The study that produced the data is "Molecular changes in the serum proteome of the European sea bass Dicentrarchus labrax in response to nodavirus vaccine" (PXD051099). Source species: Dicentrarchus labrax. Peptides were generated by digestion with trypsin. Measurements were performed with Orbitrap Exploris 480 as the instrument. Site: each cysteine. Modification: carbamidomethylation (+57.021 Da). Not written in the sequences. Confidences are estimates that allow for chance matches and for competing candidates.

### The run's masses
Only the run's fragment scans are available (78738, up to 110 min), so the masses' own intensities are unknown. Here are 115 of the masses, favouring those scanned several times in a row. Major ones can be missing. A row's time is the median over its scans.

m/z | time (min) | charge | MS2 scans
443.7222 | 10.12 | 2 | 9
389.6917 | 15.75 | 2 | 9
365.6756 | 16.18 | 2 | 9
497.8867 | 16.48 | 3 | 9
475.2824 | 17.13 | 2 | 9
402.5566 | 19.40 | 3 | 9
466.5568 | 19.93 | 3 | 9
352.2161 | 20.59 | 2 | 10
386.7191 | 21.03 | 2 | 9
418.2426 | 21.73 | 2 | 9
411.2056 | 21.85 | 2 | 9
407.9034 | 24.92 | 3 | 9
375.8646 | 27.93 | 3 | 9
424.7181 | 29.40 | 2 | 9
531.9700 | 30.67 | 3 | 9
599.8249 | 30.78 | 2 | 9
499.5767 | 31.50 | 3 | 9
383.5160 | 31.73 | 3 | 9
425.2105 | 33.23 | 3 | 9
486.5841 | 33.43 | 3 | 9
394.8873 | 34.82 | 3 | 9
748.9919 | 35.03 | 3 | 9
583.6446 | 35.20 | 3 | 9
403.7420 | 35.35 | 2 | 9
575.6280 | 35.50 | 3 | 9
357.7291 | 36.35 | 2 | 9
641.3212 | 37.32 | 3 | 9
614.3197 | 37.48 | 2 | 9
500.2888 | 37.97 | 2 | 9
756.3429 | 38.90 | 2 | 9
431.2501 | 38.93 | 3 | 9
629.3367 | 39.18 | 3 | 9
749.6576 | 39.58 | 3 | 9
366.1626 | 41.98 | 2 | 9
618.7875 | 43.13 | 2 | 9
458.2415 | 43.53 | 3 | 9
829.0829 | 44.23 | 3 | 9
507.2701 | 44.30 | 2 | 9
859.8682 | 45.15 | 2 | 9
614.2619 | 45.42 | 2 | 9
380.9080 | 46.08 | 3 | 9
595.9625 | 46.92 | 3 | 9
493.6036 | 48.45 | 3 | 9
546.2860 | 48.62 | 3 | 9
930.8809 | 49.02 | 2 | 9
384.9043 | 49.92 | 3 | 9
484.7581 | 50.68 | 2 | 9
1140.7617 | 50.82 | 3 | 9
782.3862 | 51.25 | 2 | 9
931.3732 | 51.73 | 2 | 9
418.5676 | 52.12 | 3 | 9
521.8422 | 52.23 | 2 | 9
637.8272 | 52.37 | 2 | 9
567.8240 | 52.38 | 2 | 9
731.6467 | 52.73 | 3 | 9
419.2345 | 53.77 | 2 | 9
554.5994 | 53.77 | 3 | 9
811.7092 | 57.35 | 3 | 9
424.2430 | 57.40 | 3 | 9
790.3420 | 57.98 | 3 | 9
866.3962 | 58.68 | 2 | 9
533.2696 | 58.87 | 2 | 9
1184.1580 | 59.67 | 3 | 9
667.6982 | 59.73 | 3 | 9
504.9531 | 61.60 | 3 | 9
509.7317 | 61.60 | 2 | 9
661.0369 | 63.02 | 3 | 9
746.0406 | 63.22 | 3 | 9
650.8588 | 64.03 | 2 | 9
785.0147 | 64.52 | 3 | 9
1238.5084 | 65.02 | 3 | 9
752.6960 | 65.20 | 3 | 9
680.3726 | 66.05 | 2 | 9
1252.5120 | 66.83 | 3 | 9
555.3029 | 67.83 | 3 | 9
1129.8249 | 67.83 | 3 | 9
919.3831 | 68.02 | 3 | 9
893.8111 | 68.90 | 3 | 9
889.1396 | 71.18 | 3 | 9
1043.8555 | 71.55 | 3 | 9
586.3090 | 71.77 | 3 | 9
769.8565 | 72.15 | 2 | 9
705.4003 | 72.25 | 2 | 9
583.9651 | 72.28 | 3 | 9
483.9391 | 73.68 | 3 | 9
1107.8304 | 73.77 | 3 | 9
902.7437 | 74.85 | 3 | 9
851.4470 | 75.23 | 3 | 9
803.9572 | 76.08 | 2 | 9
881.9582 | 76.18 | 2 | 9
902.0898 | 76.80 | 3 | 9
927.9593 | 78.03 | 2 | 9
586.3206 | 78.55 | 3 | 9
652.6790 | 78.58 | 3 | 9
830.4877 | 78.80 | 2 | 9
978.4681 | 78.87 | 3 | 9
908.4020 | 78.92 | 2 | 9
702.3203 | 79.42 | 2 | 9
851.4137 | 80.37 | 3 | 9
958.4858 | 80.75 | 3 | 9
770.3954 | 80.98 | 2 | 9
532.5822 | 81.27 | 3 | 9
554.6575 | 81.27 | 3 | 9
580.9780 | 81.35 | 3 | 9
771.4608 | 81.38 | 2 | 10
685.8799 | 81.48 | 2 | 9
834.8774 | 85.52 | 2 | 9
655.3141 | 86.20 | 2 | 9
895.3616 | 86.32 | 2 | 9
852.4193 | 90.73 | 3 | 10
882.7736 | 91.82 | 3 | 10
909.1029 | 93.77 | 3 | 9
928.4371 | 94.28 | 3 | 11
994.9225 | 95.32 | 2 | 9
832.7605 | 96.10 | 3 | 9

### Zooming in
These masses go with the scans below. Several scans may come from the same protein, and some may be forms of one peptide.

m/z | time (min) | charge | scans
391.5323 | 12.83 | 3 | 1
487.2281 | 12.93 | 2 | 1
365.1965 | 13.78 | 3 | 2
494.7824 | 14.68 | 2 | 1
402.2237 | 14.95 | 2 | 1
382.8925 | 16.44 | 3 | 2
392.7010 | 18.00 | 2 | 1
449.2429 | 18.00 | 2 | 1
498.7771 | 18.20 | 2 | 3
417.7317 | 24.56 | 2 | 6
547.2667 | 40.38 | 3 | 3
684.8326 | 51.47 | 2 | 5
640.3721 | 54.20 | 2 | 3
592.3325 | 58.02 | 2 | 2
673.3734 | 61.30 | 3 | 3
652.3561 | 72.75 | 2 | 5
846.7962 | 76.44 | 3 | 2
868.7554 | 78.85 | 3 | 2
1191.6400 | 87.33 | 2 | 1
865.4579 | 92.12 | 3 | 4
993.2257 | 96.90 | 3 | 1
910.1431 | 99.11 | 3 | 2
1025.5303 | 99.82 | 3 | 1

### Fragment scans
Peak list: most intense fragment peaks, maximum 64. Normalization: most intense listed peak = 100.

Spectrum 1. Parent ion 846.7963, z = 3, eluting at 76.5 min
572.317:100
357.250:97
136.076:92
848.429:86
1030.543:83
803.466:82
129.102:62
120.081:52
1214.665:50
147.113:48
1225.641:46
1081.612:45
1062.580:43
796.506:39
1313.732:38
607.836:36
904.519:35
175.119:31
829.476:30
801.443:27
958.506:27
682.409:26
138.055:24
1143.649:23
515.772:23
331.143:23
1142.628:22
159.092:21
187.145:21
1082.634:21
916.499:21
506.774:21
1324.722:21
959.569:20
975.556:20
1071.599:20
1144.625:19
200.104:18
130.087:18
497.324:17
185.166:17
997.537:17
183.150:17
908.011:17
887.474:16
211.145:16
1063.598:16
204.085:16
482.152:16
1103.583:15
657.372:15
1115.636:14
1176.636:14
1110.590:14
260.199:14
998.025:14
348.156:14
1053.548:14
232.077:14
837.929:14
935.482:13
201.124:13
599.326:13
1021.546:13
Hits:
1. RLQVGQFSNIAVYSATPSYVPIK	confident, 99%
Labelled peaks:
ion	m/z
b10(2+)	572.32
y3	357.25
imm Y	136.08
b9	1030.54
y7	803.47
y1-H2O	129.10
imm F	120.08
b11	1214.67
y1	147.11
y11	1225.64
y10	1062.58
b12	1313.73
b11(2+)	607.84
y8	904.52
b7	829.48
y9-NH3	958.51
b6	682.41
b10	1143.65
b9(2+)	515.77
b8	916.50
b9-H2O(2+)	506.77
y12	1324.72
y9	975.56
y1-NH3	130.09
b4	497.32
int PI-CO	183.15
y8-NH3	887.47
int PI	211.15
b12(2+)	657.37
a10	1115.64
y2	260.20
int PSY	348.16
b11-NH3(2+)	599.33
y19(2+)	1021.55

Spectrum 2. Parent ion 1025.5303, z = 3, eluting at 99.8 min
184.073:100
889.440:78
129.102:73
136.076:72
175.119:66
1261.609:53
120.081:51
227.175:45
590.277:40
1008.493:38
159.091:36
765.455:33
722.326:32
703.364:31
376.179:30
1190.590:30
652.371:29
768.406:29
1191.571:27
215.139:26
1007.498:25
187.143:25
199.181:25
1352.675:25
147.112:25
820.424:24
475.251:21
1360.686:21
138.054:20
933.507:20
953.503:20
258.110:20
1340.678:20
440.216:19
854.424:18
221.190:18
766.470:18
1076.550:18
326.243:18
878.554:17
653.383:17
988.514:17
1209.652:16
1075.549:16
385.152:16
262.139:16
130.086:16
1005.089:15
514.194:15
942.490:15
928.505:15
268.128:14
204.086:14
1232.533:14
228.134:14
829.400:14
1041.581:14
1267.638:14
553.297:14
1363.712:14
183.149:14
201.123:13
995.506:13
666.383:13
Hits:
1. LLVYYILYGEGTSELVADSVWLDVNDK	probable, 90%
Labelled peaks:
ion	m/z
y7	889.44
y1-H2O	129.10
imm Y	136.08
y11	1261.61
b2	227.18
y5	590.28
y19-H2O(2+)	1008.49
imm W	159.09
b6	765.46
y6	703.36
y3	376.18
y10	1190.59
b5	652.37
a2	199.18
y1	147.11
y4	475.25
y12	1360.69
int YYI	440.22
y9+i	1076.55
b3	326.24
b7	878.55
y8	988.51
b10-H2O	1209.65
y9	1075.55
y2	262.14
y1-NH3	130.09

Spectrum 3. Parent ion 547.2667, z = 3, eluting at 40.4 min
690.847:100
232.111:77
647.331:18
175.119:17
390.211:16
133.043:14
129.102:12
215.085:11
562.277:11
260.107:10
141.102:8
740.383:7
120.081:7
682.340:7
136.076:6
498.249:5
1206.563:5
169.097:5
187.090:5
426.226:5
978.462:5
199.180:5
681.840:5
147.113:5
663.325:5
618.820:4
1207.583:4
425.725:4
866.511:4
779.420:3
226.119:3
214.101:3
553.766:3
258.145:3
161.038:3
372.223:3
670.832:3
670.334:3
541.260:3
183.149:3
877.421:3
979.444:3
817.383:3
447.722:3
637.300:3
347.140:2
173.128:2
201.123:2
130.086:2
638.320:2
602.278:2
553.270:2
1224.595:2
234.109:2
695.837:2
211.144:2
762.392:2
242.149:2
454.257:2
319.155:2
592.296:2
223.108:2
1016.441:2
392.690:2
Hits:
1. CVSGLQTDVSFRDR	confident, 99%
Labelled peaks:
ion	m/z
y12(2+)	690.85
a2	232.11
y11(2+)	647.33
y1	175.12
y6(2+)	390.21
a1	133.04
y9(2+)	562.28
b2	260.11
y13(2+)	740.38
imm F	120.08
y12-NH3(2+)	682.34
y8(2+)	498.25
y8-NH3	978.46
y12-H2O(2+)	681.84
y5-NH3	663.33
y10(2+)	618.82
y6	779.42
y9-NH3(2+)	553.77
int SGL	258.15
parent-H2O(3+)	541.26
y7-NH3	877.42
y7(2+)	447.72
b3	347.14
y11-H2O(2+)	638.32
y9-H2O(2+)	553.27
y6-NH3	762.39
int LQ	242.15

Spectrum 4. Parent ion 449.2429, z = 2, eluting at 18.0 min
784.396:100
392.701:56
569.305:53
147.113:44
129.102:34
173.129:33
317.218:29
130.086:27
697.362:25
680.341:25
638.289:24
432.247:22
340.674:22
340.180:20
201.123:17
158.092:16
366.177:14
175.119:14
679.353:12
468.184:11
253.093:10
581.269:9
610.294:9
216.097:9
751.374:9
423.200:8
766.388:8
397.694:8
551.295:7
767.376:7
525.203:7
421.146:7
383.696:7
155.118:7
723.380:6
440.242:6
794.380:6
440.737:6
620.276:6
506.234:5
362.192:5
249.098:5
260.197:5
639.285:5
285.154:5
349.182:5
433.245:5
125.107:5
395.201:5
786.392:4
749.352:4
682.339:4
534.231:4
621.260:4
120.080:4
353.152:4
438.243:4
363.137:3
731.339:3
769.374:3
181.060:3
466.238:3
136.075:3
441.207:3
Hits:
1. LSQHDGLK	confident, 99%
Labelled peaks:
ion	m/z
y7	784.40
y7(2+)	392.70
y5	569.31
y1	147.11
y1-H2O	129.10
a2	173.13
y3	317.22
y1-NH3	130.09
y6	697.36
y6-NH3	680.34
b6	638.29
y4	432.25
y6-NH3(2+)	340.67
y6-H2O(2+)	340.18
b2	201.12
y6-H2O	679.35
int SQHD	468.18
int HD	253.09
b5	581.27
a6	610.29
int SQ	216.10
b7	751.37
int HDGL	423.20
y7-H2O	766.39
y5-H2O	551.30
y7-H2O(2+)	383.70
a7	723.38
parent-H2O(2+)	440.24
b6-H2O	620.28
y2	260.20
y5(2+)	285.15
y6(2+)	349.18
b6-NH3	621.26
a4	438.24
b4	466.24

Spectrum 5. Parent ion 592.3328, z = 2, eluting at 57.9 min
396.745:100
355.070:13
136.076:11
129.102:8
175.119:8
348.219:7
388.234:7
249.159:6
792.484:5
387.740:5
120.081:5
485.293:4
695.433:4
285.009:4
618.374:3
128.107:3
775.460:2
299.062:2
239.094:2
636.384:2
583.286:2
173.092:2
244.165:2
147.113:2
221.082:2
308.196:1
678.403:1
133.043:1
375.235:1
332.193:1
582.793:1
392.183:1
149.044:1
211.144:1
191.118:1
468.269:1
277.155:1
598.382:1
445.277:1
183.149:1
Hits:
1. YIDPPLPGRR	confident, 99%
Labelled peaks:
ion	m/z
y7(2+)	396.75
imm Y	136.08
y1	175.12
y6(2+)	348.22
a2	249.16
y7	792.48
y4	485.29
y6	695.43
int PPLPGR	618.37
y7-NH3	775.46
int PPL	308.20
y6-NH3	678.40
b3	392.18
int PL	211.14
y4-NH3	468.27
b2	277.16
y5	598.38
int PL-CO	183.15

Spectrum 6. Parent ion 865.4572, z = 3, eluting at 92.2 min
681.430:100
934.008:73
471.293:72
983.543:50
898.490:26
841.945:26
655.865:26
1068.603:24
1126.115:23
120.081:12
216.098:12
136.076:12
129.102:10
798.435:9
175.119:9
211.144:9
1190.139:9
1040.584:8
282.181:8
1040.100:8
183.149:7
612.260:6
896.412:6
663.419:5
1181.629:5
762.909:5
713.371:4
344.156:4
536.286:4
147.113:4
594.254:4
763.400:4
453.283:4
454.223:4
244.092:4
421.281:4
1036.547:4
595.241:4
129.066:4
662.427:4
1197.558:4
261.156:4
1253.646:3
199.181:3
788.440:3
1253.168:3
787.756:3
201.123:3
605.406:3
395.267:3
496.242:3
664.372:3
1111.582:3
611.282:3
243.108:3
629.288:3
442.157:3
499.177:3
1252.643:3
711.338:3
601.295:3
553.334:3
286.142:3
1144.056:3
Hits:
1. TNQDGLVALSAVDSGLFTLRPTYR	confident, 99%
Labelled peaks:
ion	m/z
y17(2+)	934.01
y18(2+)	983.54
y16(2+)	898.49
y15(2+)	841.95
y11(2+)	655.87
y20(2+)	1068.60
y21(2+)	1126.12
imm F	120.08
b2	216.10
imm Y	136.08
y14(2+)	798.44
y1	175.12
y22(2+)	1190.14
y19(2+)	1040.10
b6-NH3	612.26
y22-NH3(2+)	1181.63
y13(2+)	762.91
y12(2+)	713.37
b3	344.16
y4	536.29
int QD	244.09
y8-NH3	1036.55
y6-NH3	788.44
int LS	201.12
b6-H2O	611.28
int NQ	243.11
b6	629.29
b4-NH3	442.16
b5-NH3	499.18
b7-NH3	711.34
a6	601.30
int DGL	286.14

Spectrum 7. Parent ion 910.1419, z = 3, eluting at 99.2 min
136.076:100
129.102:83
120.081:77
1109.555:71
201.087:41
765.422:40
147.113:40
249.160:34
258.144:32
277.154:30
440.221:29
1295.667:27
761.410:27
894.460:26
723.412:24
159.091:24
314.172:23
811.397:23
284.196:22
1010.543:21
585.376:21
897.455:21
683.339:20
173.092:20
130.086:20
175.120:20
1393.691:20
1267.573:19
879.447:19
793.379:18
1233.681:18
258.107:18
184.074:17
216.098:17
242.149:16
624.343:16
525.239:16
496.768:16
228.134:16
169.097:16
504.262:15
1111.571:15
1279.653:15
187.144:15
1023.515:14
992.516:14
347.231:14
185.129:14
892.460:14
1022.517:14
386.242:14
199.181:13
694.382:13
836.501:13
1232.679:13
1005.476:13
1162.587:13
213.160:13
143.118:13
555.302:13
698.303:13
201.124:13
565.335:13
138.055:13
Hits:
1. YLYIAVLLQEEGGGISQEAEFATVK	confident, 99%
Labelled peaks:
ion	m/z
imm Y	136.08
y1-H2O	129.10
imm F	120.08
y10	1109.56
int EA	201.09
y7	765.42
y1	147.11
a2	249.16
b2	277.15
b3	440.22
y8	894.46
b6	723.41
int IAV	284.20
int AT	173.09
y1-NH3	130.09
y14	1393.69
int SQ	216.10
b5	624.34
int GGI	228.13
y12	1279.65
y9+i	1023.52
y3	347.23
int IA	185.13
y9	1022.52
y6	694.38
b7	836.50
y9-NH3	1005.48
int VL	213.16
y4-NH3(2+)	201.12
y5	565.34
Looks chimeric with: CPPAVIGTTLVEQVFNEDPMFKPAA [z=3] - y3 258.14, y4 386.24, y7 761.41, b9 897.46, b10 1010.54

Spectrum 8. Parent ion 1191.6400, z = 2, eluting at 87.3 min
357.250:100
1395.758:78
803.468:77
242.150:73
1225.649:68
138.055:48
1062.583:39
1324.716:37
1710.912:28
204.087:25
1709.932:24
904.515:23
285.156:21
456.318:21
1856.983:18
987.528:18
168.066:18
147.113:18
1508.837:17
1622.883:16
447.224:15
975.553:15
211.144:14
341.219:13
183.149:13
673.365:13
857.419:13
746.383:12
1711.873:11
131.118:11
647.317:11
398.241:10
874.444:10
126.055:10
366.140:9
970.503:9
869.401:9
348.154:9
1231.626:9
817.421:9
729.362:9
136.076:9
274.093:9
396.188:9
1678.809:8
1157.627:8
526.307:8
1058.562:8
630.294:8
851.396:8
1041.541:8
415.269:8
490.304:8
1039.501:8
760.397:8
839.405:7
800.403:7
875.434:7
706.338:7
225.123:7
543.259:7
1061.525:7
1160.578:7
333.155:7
Against scan 1, this peptide measures about 156.10 Da lighter. Recurring here: that scan's y1, y3, y7, y8, y9, y10, y11 and y12. Moved by the same mass: scan 1's b4 to 341.22 (b3 here), b7 to 673.37 (b6 here), b8 to 760.40 (b7 here), b9 to 874.44 (b8 here), b10 to 987.53 (b9 here).
Hits:
1. LQVGQFSNIAVYSATPSYVPIK	confident, 99%
Labelled peaks:
ion	m/z
y3	357.25
y13	1395.76
y7	803.47
b2	242.15
y11	1225.65
y10	1062.58
y12	1324.72
y8	904.52
int QVG	285.16
y4	456.32
y17	1856.98
b9	987.53
y1	147.11
y14	1508.84
y15	1622.88
int PSYV	447.22
y9	975.55
int PI	211.14
b3	341.22
int PI-CO	183.15
b6	673.37
b8-NH3	857.42
b4	398.24
b8	874.44
b9-NH3	970.50
int PSY	348.15
imm Y	136.08
b11	1157.63
b10	1058.56
b10-NH3	1041.54
b7	760.40
b2-NH3	225.12
int GQF	333.16

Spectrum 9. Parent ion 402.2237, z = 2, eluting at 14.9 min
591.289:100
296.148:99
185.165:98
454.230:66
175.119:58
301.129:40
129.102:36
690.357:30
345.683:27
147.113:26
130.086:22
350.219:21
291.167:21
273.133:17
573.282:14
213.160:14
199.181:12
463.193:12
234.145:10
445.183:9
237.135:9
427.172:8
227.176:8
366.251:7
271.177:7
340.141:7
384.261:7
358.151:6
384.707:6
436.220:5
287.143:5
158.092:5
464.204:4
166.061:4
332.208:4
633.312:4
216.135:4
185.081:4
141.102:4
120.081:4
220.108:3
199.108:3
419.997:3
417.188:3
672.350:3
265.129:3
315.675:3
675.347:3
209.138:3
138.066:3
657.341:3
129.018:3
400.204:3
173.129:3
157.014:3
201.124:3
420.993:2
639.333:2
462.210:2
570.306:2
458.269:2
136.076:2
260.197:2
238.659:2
Hits:
1. LVHYGSK	confident, 99%
Labelled peaks:
ion	m/z
y5	591.29
y5(2+)	296.15
a2	185.17
y4	454.23
int HY	301.13
y1-H2O	129.10
y6	690.36
y6(2+)	345.68
y1	147.11
y1-NH3	130.09
b3	350.22
y3	291.17
int HY-CO	273.13
y5-H2O	573.28
b2	213.16
y2	234.15
int HYGS	445.18
int VH	237.14
int HYG	358.15
y4-H2O	436.22
y5-H2O(2+)	287.14
b3-H2O	332.21
y2-H2O	216.14
y6-H2O	672.35
int VH-CO	209.14
b6	657.34
b5	570.31
imm Y	136.08

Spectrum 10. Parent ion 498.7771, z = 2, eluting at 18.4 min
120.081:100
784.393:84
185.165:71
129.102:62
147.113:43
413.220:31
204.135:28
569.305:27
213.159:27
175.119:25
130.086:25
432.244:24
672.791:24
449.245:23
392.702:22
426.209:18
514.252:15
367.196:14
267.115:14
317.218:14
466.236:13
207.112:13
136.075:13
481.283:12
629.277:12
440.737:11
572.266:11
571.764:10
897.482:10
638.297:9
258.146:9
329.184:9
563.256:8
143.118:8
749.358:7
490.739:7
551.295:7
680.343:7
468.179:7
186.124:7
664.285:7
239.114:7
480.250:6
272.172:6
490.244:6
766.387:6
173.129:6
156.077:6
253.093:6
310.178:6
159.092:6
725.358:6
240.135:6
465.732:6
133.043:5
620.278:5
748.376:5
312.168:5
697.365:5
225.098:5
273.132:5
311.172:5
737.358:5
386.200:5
Against scan 4, this peptide measures about 99.07 Da heavier. Recurring here: that scan's y1, y3, y4, y5, y6, y7 and y7(2+). Shifted by that mass: scan 4's b5 to 680.34 (b6 here), b6 to 737.36 (b7 here).
Hits:
1. VLSQHDGLK	confident, 99%
Labelled peaks:
ion	m/z
y7	784.39
a2	185.17
y1-H2O	129.10
y1	147.11
y5	569.31
b2	213.16
y1-NH3	130.09
y4	432.24
y8(2+)	449.25
y7(2+)	392.70
y3	317.22
y8	897.48
int LSQ	329.18
y5-H2O	551.30
b6	680.34
y7-H2O	766.39
int HD	253.09
y6	697.37
int HD-CO	225.10
int LSQ-H2O	311.17
b7	737.36

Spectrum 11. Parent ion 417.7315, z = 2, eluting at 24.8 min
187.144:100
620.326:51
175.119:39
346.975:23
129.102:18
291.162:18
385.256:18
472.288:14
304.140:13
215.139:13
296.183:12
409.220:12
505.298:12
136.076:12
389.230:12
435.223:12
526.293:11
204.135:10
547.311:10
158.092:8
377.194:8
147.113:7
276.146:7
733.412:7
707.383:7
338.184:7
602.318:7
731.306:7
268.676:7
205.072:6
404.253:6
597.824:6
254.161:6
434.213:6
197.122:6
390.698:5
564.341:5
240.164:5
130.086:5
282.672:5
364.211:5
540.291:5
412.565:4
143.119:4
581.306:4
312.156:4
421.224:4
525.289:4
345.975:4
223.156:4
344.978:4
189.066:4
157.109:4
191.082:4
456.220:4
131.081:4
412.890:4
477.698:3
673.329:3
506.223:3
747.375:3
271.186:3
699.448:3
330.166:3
Hits:
1. TLDTLSGK	confident, 99%
Labelled peaks:
ion	m/z
a2	187.14
y6	620.33
y1-H2O	129.10
b2	215.14
parent-NH3(2+)	409.22
y5	505.30
b5-H2O	526.29
y2	204.14
y1	147.11
y7	733.41
y6-H2O	602.32
y4	404.25
y1-NH3	130.09
b3-H2O	312.16
b3	330.17

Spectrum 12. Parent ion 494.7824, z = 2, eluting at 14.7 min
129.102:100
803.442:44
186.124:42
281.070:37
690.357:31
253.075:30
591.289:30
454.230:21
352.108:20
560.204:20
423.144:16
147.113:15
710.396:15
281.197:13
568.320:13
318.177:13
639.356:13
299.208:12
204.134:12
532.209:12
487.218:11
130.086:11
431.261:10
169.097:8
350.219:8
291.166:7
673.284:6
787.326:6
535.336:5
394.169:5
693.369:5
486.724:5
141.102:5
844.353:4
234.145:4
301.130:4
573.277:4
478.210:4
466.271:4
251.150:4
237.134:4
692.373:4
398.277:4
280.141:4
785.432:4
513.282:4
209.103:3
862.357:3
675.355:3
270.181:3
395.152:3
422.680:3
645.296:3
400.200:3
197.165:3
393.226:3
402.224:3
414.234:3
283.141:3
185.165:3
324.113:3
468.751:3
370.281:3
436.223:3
Against scan 9, the neutral mass is about 185.12 Da heavier. Shared peaks include scan 9's y1, y2, y3, y4, y5 and y6. Moved by the same mass: that scan's b2 to 398.28 (b4 here), b3 to 535.34 (b5 here).
Hits:
1. GKLVHYGSK	confident, 99%
Labelled peaks:
ion	m/z
y1-H2O	129.10
y7	803.44
b2	186.12
y6	690.36
y5	591.29
y4	454.23
y1	147.11
b3-H2O	281.20
b3	299.21
y1-NH3	130.09
b2-NH3	169.10
int LVH	350.22
y3	291.17
b5	535.34
y2	234.15
y5-H2O	573.28
y8(2+)	466.27
b4	398.28
y7-H2O	785.43
int LVHY	513.28
int VHY	400.20
y7(2+)	402.22
a4	370.28
y4-H2O	436.22

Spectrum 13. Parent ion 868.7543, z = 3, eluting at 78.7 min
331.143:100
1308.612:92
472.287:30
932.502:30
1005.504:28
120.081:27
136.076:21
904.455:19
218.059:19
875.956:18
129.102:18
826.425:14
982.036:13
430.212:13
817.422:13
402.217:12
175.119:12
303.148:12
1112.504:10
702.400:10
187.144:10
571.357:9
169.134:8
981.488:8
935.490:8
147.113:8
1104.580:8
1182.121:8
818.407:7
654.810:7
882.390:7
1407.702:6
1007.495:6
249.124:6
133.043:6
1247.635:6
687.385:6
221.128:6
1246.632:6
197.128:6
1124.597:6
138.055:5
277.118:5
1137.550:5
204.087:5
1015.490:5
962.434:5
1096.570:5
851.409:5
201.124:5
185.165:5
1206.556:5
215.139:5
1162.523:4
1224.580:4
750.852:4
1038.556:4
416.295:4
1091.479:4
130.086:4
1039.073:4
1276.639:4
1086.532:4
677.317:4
Hits:
1. FTSTDNKETLSFEVTSDMVPSIR	confident, 99%
Labelled peaks:
ion	m/z
y4	472.29
y9	1005.50
imm F	120.08
y8	904.46
y7	817.42
y1	175.12
y6	702.40
y5	571.36
y10	1104.58
b2	249.12
a2	221.13
b10	1137.55
b11-H2O	1206.56
b11	1224.58
b13(2+)	750.85
b12-H2O(2+)	677.32
Looks chimeric with: CGLVPVMVEQYDEAK [z=2] - y1 147.11, b2 218.06, b3 331.14, b4 430.21, y7 882.39, y11 1308.61

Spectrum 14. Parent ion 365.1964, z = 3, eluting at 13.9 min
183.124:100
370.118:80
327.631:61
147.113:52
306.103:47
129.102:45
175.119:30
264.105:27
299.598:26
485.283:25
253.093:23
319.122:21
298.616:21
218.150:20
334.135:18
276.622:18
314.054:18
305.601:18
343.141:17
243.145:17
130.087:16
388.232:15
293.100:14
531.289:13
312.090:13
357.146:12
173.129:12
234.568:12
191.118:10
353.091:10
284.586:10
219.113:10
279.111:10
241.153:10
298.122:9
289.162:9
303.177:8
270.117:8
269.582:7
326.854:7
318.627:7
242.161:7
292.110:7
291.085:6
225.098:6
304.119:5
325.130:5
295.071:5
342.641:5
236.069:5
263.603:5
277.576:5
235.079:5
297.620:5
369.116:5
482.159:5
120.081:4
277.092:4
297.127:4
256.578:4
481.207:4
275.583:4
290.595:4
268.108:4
Hits:
1. DHLDKPVNR	probable, 90%
Labelled peaks:
ion	m/z
y1	175.12
y4	485.28
b2	253.09
y4(2+)	243.15
y3	388.23
y2	289.16
y8(3+)	326.85
a2	225.10
b2-H2O	235.08
b4	481.21

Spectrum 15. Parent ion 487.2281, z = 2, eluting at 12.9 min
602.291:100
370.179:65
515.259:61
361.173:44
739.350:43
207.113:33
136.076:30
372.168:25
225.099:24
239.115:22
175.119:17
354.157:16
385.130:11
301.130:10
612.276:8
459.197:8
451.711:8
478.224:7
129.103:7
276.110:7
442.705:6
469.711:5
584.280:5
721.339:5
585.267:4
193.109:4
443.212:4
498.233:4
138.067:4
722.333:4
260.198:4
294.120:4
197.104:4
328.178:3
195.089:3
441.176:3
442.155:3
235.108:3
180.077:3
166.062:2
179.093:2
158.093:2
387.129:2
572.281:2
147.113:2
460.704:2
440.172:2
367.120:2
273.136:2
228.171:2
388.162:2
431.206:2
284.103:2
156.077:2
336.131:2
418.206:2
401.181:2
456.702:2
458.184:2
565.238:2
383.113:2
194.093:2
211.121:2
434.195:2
Hits:
1. AYHSPNER	confident, 99%
Labelled peaks:
ion	m/z
y5	602.29
y6(2+)	370.18
y4	515.26
y6-H2O(2+)	361.17
y6	739.35
a2	207.11
imm Y	136.08
b3	372.17
int HS	225.10
y1	175.12
b3-H2O	354.16
int YH	301.13
b4	459.20
y7(2+)	451.71
parent-H2O(2+)	478.22
y7-H2O(2+)	442.71
y5-H2O	584.28
y6-H2O	721.34
y5-NH3	585.27
y4-NH3	498.23
int HS-CO	197.10
b2	235.11
y1-NH3	158.09
int YH-CO	273.14
int YHS	388.16
a4	431.21
y3	418.21
y3-NH3	401.18

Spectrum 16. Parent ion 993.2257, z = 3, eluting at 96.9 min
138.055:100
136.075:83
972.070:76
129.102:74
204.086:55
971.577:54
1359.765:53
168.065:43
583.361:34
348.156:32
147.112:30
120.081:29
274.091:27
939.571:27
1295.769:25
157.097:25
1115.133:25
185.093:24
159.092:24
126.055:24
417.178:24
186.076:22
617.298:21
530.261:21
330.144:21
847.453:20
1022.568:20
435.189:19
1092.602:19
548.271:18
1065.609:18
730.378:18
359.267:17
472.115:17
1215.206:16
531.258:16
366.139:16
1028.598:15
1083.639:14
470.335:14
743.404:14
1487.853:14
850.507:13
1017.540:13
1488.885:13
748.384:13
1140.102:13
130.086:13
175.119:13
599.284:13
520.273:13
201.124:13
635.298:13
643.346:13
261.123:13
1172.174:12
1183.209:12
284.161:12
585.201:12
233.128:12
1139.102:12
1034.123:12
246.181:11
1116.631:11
Hits:
1. SPYSLSLVSTPPFIKPGLPYM[Oxidation]VQVLVK via the M+1 peak	probable, 95%
Labelled peaks:
ion	m/z
imm Y	136.08
y17(2+)+i	972.07
y1-H2O	129.10
y17(2+)	971.58
y12	1359.77
int PPFIK	583.36
b3	348.16
y1	147.11
imm F	120.08
y17-CH4SO(2+)	939.57
y12-CH4SO	1295.77
a2	157.10
y20(2+)	1115.13
b2	185.09
b4-H2O	417.18
b6-H2O	617.30
b5-H2O	530.26
b3-H2O	330.14
b8	847.45
b4	435.19
y9	1092.60
b5	548.27
y19(2+)	1065.61
b7-H2O	730.38
y3	359.27
y22(2+)	1215.21
y13	1487.85
b10-H2O	1017.54
b7	748.38
y1-NH3	130.09
a5	520.27
int SL	201.12
b6	635.30
int PY	261.12
int PY-CO	233.13
y2	246.18

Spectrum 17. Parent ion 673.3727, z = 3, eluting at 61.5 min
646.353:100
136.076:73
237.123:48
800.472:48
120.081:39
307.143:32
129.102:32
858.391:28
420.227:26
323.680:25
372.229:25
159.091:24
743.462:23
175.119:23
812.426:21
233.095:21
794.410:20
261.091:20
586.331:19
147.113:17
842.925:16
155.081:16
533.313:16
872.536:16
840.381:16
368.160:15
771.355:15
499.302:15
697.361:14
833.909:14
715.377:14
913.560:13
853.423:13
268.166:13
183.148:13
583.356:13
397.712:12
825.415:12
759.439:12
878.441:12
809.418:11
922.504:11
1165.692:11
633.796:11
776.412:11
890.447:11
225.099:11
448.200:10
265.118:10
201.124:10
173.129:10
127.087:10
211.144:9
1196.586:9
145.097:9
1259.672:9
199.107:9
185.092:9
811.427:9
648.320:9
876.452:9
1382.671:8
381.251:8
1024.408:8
Hits:
1. FGYVSGKNPPVLIPSSVTR	probable, 90%
Labelled peaks:
ion	m/z
y6	646.35
imm Y	136.08
imm F	120.08
y6(2+)	323.68
y1	175.12
b3	368.16
b8	853.42
y11(2+)	583.36
y7	759.44
b18(2+)	922.50
y11	1165.69
b12	1259.67

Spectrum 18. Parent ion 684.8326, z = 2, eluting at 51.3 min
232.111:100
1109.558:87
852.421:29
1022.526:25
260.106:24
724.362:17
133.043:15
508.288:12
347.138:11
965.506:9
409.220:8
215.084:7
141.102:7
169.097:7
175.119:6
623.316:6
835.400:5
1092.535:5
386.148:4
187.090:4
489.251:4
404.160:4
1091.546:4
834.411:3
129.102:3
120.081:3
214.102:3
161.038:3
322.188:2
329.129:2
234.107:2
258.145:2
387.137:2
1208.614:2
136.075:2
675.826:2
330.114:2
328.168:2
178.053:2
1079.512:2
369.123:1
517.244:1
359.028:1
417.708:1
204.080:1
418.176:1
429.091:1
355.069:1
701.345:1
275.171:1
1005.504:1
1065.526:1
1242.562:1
Relative to scan 3, the neutral mass is about 271.13 Da lighter. Recurring here: that scan's b2, b3 and y1. Shifted by that mass: scan 3's y6 to 508.29 (y4 here).
Hits:
1. CVSGLQTDVSFR	confident, 99%
Labelled peaks:
ion	m/z
a2	232.11
y10	1109.56
y7	852.42
y9	1022.53
b2	260.11
y6	724.36
a1	133.04
y4	508.29
b3	347.14
y8	965.51
y3	409.22
y1	175.12
y5	623.32
y7-NH3	835.40
y10-NH3	1092.54
b4-H2O	386.15
a5	489.25
b4	404.16
y10-H2O	1091.55
y7-H2O	834.41
imm F	120.08
y2	322.19
b3-H2O	329.13
int SGL	258.15
parent-H2O(2+)	675.83
b5	517.24
y7-H2O(2+)	417.71
y9-NH3	1005.50

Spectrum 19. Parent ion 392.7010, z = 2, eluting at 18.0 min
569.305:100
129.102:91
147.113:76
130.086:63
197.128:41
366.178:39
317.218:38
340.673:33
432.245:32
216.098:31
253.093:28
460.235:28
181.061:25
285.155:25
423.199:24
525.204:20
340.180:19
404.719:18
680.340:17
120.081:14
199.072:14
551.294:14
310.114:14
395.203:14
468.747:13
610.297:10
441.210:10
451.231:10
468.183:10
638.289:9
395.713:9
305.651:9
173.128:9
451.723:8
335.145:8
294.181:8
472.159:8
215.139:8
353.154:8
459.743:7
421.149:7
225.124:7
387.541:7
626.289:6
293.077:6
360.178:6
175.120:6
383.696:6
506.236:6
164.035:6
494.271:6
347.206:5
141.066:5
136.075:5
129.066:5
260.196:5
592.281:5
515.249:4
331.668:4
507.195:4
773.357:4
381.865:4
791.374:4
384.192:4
Against scan 4, the neutral mass is about 113.08 Da lighter. Recurring here: that scan's y1, y2, y3, y4, y5 and y5(2+). Moved by the same mass: that scan's b4 to 353.15 (b3 here), b5 to 468.18 (b4 here), b6 to 525.20 (b5 here), b7 to 638.29 (b6 here).
Hits:
1. SQHDGLK	confident, 98%
Labelled peaks:
ion	m/z
y5	569.31
y1-H2O	129.10
y1	147.11
y1-NH3	130.09
y3	317.22
y6-NH3(2+)	340.67
y4	432.25
b2	216.10
int HD	253.09
y5(2+)	285.16
int HDGL	423.20
b5	525.20
y6-H2O(2+)	340.18
y6-NH3	680.34
b2-NH3	199.07
y5-H2O	551.29
int HDG	310.11
a6	610.30
b4	468.18
b6	638.29
b3-H2O	335.15
b3	353.15
parent-H2O(2+)	383.70
y2	260.20
b5-H2O	507.20

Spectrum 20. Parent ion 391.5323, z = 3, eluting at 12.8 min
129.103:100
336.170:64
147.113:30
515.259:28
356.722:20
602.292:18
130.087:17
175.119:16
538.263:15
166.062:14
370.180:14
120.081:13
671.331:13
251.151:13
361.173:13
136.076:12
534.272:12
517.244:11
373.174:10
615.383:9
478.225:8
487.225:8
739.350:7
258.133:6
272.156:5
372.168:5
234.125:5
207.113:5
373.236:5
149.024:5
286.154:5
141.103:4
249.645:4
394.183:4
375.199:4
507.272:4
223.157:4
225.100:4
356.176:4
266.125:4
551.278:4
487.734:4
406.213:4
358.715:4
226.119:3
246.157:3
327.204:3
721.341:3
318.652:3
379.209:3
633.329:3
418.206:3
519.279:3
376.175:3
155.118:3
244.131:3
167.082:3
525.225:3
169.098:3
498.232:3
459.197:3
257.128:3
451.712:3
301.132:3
Relative to scan 15, this peptide measures about 199.13 Da heavier. The peaks in common include that scan's y1, y3, y4, y5, y6, y6(2+) and y7(2+).
Hits:
1. AKAYHSPNER	confident, 99%
Labelled peaks:
ion	m/z
y4	515.26
y5	602.29
y1	175.12
y6(2+)	370.18
y6-H2O(2+)	361.17
imm Y	136.08
y8-H2O(2+)	478.23
y8(2+)	487.23
y6	739.35
y4(2+)	258.13
int AYH	372.17
b5(2+)	286.15
y9(2+)	551.28
y6-H2O	721.34
y3	418.21
y4-NH3	498.23
int AYHS	459.20
y7(2+)	451.71

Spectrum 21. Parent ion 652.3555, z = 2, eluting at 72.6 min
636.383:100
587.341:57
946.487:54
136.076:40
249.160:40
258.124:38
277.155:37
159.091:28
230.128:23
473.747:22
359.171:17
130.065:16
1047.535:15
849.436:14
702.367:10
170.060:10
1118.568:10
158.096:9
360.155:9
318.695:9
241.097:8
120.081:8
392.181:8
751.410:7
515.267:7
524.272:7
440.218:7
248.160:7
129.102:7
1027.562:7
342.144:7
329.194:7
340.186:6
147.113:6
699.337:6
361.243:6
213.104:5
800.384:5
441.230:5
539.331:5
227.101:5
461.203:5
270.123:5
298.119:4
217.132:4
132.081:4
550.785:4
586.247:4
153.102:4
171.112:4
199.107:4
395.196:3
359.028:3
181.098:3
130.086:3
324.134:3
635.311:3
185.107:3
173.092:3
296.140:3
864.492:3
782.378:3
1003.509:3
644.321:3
Hits:
1. YLYIDPPLPGR	confident, 99%
Labelled peaks:
ion	m/z
y6	636.38
imm Y	136.08
a2	249.16
b2	277.16
y6(2+)	318.70
int YID	392.18
y7	751.41
b3	440.22
y9	1027.56
y3	329.19
y5	539.33
y8	864.49
Looks chimeric with: WATPFDPELTK [z=2] - y1 147.11, y2 248.16, b2 258.12, b3 359.17, y3 361.24, y5 587.34, y6 702.37, y7 849.44, y8 946.49, y9 1047.54, y10 1118.57

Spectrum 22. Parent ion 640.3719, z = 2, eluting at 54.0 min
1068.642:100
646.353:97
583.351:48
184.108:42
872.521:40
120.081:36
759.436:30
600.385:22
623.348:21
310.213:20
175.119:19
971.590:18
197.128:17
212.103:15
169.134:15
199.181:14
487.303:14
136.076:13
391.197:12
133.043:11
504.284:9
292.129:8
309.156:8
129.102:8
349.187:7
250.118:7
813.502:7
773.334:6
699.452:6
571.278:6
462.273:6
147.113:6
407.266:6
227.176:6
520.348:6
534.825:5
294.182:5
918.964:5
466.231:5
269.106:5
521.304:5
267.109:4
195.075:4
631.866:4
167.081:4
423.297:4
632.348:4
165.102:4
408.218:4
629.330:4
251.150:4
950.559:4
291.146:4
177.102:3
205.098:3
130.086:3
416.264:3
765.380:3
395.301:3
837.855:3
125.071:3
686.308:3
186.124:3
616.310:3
Compared with scan 17, this peptide measures about 738.37 Da lighter. The peaks in common include scan 17's y1, y6, y7 and y11(2+). Moved by the same mass: scan 17's b12 to 521.30 (b5 here).
Hits:
1. NPPVLIPSSVTR	confident, 99%
Labelled peaks:
ion	m/z
y10	1068.64
y6	646.35
y11(2+)	583.35
a2	184.11
y8	872.52
y7	759.44
int PVL	310.21
y1	175.12
y9	971.59
int PV	197.13
b2	212.10
int PV-CO	169.13
int LI-CO	199.18
b4-NH3	391.20
b5-NH3	504.28
b3-NH3	292.13
b3	309.16
y4	462.27
int PPVL	407.27
int LI	227.18
int PPVLI	520.35
y10(2+)	534.83
int PPV	294.18
b5	521.30
b2-NH3	195.08
int PVLI	423.30
y6-NH3	629.33
b3-H2O	291.15

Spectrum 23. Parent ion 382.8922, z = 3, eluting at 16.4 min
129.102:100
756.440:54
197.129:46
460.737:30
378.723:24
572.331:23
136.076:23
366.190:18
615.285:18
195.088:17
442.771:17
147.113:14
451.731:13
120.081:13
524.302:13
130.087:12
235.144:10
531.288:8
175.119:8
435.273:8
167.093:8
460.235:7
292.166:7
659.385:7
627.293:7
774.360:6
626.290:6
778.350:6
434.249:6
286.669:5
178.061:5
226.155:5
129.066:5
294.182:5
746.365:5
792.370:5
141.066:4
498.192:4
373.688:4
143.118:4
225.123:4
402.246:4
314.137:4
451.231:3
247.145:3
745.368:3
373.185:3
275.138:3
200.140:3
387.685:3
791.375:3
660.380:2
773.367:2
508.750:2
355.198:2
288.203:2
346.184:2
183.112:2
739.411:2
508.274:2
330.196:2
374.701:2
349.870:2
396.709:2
Hits:
1. VYKPKENLR	confident, 99%
Labelled peaks:
ion	m/z
y6	756.44
y6(2+)	378.72
imm Y	136.08
y7(2+)	442.77
y8(2+)	524.30
a2	235.14
y4	531.29
y1	175.12
y5	659.39
y3	402.25
int PKE	355.20
y2	288.20
y6-NH3	739.41
y5(2+)	330.20
y8(3+)	349.87

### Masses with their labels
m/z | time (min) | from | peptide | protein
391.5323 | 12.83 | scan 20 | AKAYHSPNER | Complement component 5 (A0A8P4K0Z8)
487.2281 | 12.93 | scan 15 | AYHSPNER | Complement component 5 (A0A8P4K0Z8)
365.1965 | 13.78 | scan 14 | DHLDKPVNR | Complement component 5 (A0A8P4K0Z8)
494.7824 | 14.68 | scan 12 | GKLVHYGSK | Complement component 5 (A0A8P4K0Z8)
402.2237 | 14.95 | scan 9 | LVHYGSK | Complement component 5 (A0A8P4K0Z8)
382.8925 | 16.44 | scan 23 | VYKPKENLR | Complement component 5 (A0A8P4K0Z8)
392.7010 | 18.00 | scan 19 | SQHDGLK | Complement component 5 (A0A8P4K0Z8)
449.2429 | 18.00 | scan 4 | LSQHDGLK | Complement component 5 (A0A8P4K0Z8)
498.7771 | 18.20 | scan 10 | VLSQHDGLK | Complement component 5 (A0A8P4K0Z8)
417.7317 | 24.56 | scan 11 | TLDTLSGK | Complement component 5 (A0A8P4K0Z8)
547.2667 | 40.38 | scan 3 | CVSGLQTDVSFRDR | Complement component 5 (A0A8P4K0Z8)
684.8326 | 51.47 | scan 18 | CVSGLQTDVSFR | Complement component 5 (A0A8P4K0Z8)
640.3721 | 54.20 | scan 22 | NPPVLIPSSVTR | Complement component 5 (A0A8P4K0Z8)
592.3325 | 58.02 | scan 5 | YIDPPLPGRR | Complement component 5 (A0A8P4K0Z8)
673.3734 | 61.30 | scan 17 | FGYVSGKNPPVLIPSSVTR | Complement component 5 (A0A8P4K0Z8)
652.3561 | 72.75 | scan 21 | YLYIDPPLPGR | Complement component 5 (A0A8P4K0Z8)
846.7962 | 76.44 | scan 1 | RLQVGQFSNIAVYSATPSYVPIK | Complement component 5 (A0A8P4K0Z8)
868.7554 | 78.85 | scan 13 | FTSTDNKETLSFEVTSDMVPSIR | Complement component 5 (A0A8P4K0Z8)
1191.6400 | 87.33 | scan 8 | LQVGQFSNIAVYSATPSYVPIK | Complement component 5 (A0A8P4K0Z8)
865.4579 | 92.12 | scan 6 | TNQDGLVALSAVDSGLFTLRPTYR | Complement component 5 (A0A8P4K0Z8)
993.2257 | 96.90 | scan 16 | SPYSLSLVSTPPFIKPGLPYM[Oxidation]VQVLVK via the M+1 peak | Complement component 5 (A0A8P4K0Z8)
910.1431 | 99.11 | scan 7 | YLYIAVLLQEEGGGISQEAEFATVK | Complement component 5 (A0A8P4K0Z8)
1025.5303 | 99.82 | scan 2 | LLVYYILYGEGTSELVADSVWLDVNDK | Complement component 5 (A0A8P4K0Z8)

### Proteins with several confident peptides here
- Scans 1, 2, 3, 4, 5, 6, 7, 8, 9, 10, 11, 12, 13, 14, 15, 16, 17, 18, 19, 20, 21, 22 and 23: 23 peptides of Complement component 5 (A0A8P4K0Z8). These scans cover residues 309-327, 345-386, 390-425, 495-538, 548-556, 558-630 and 635-658 of its 1730 residues.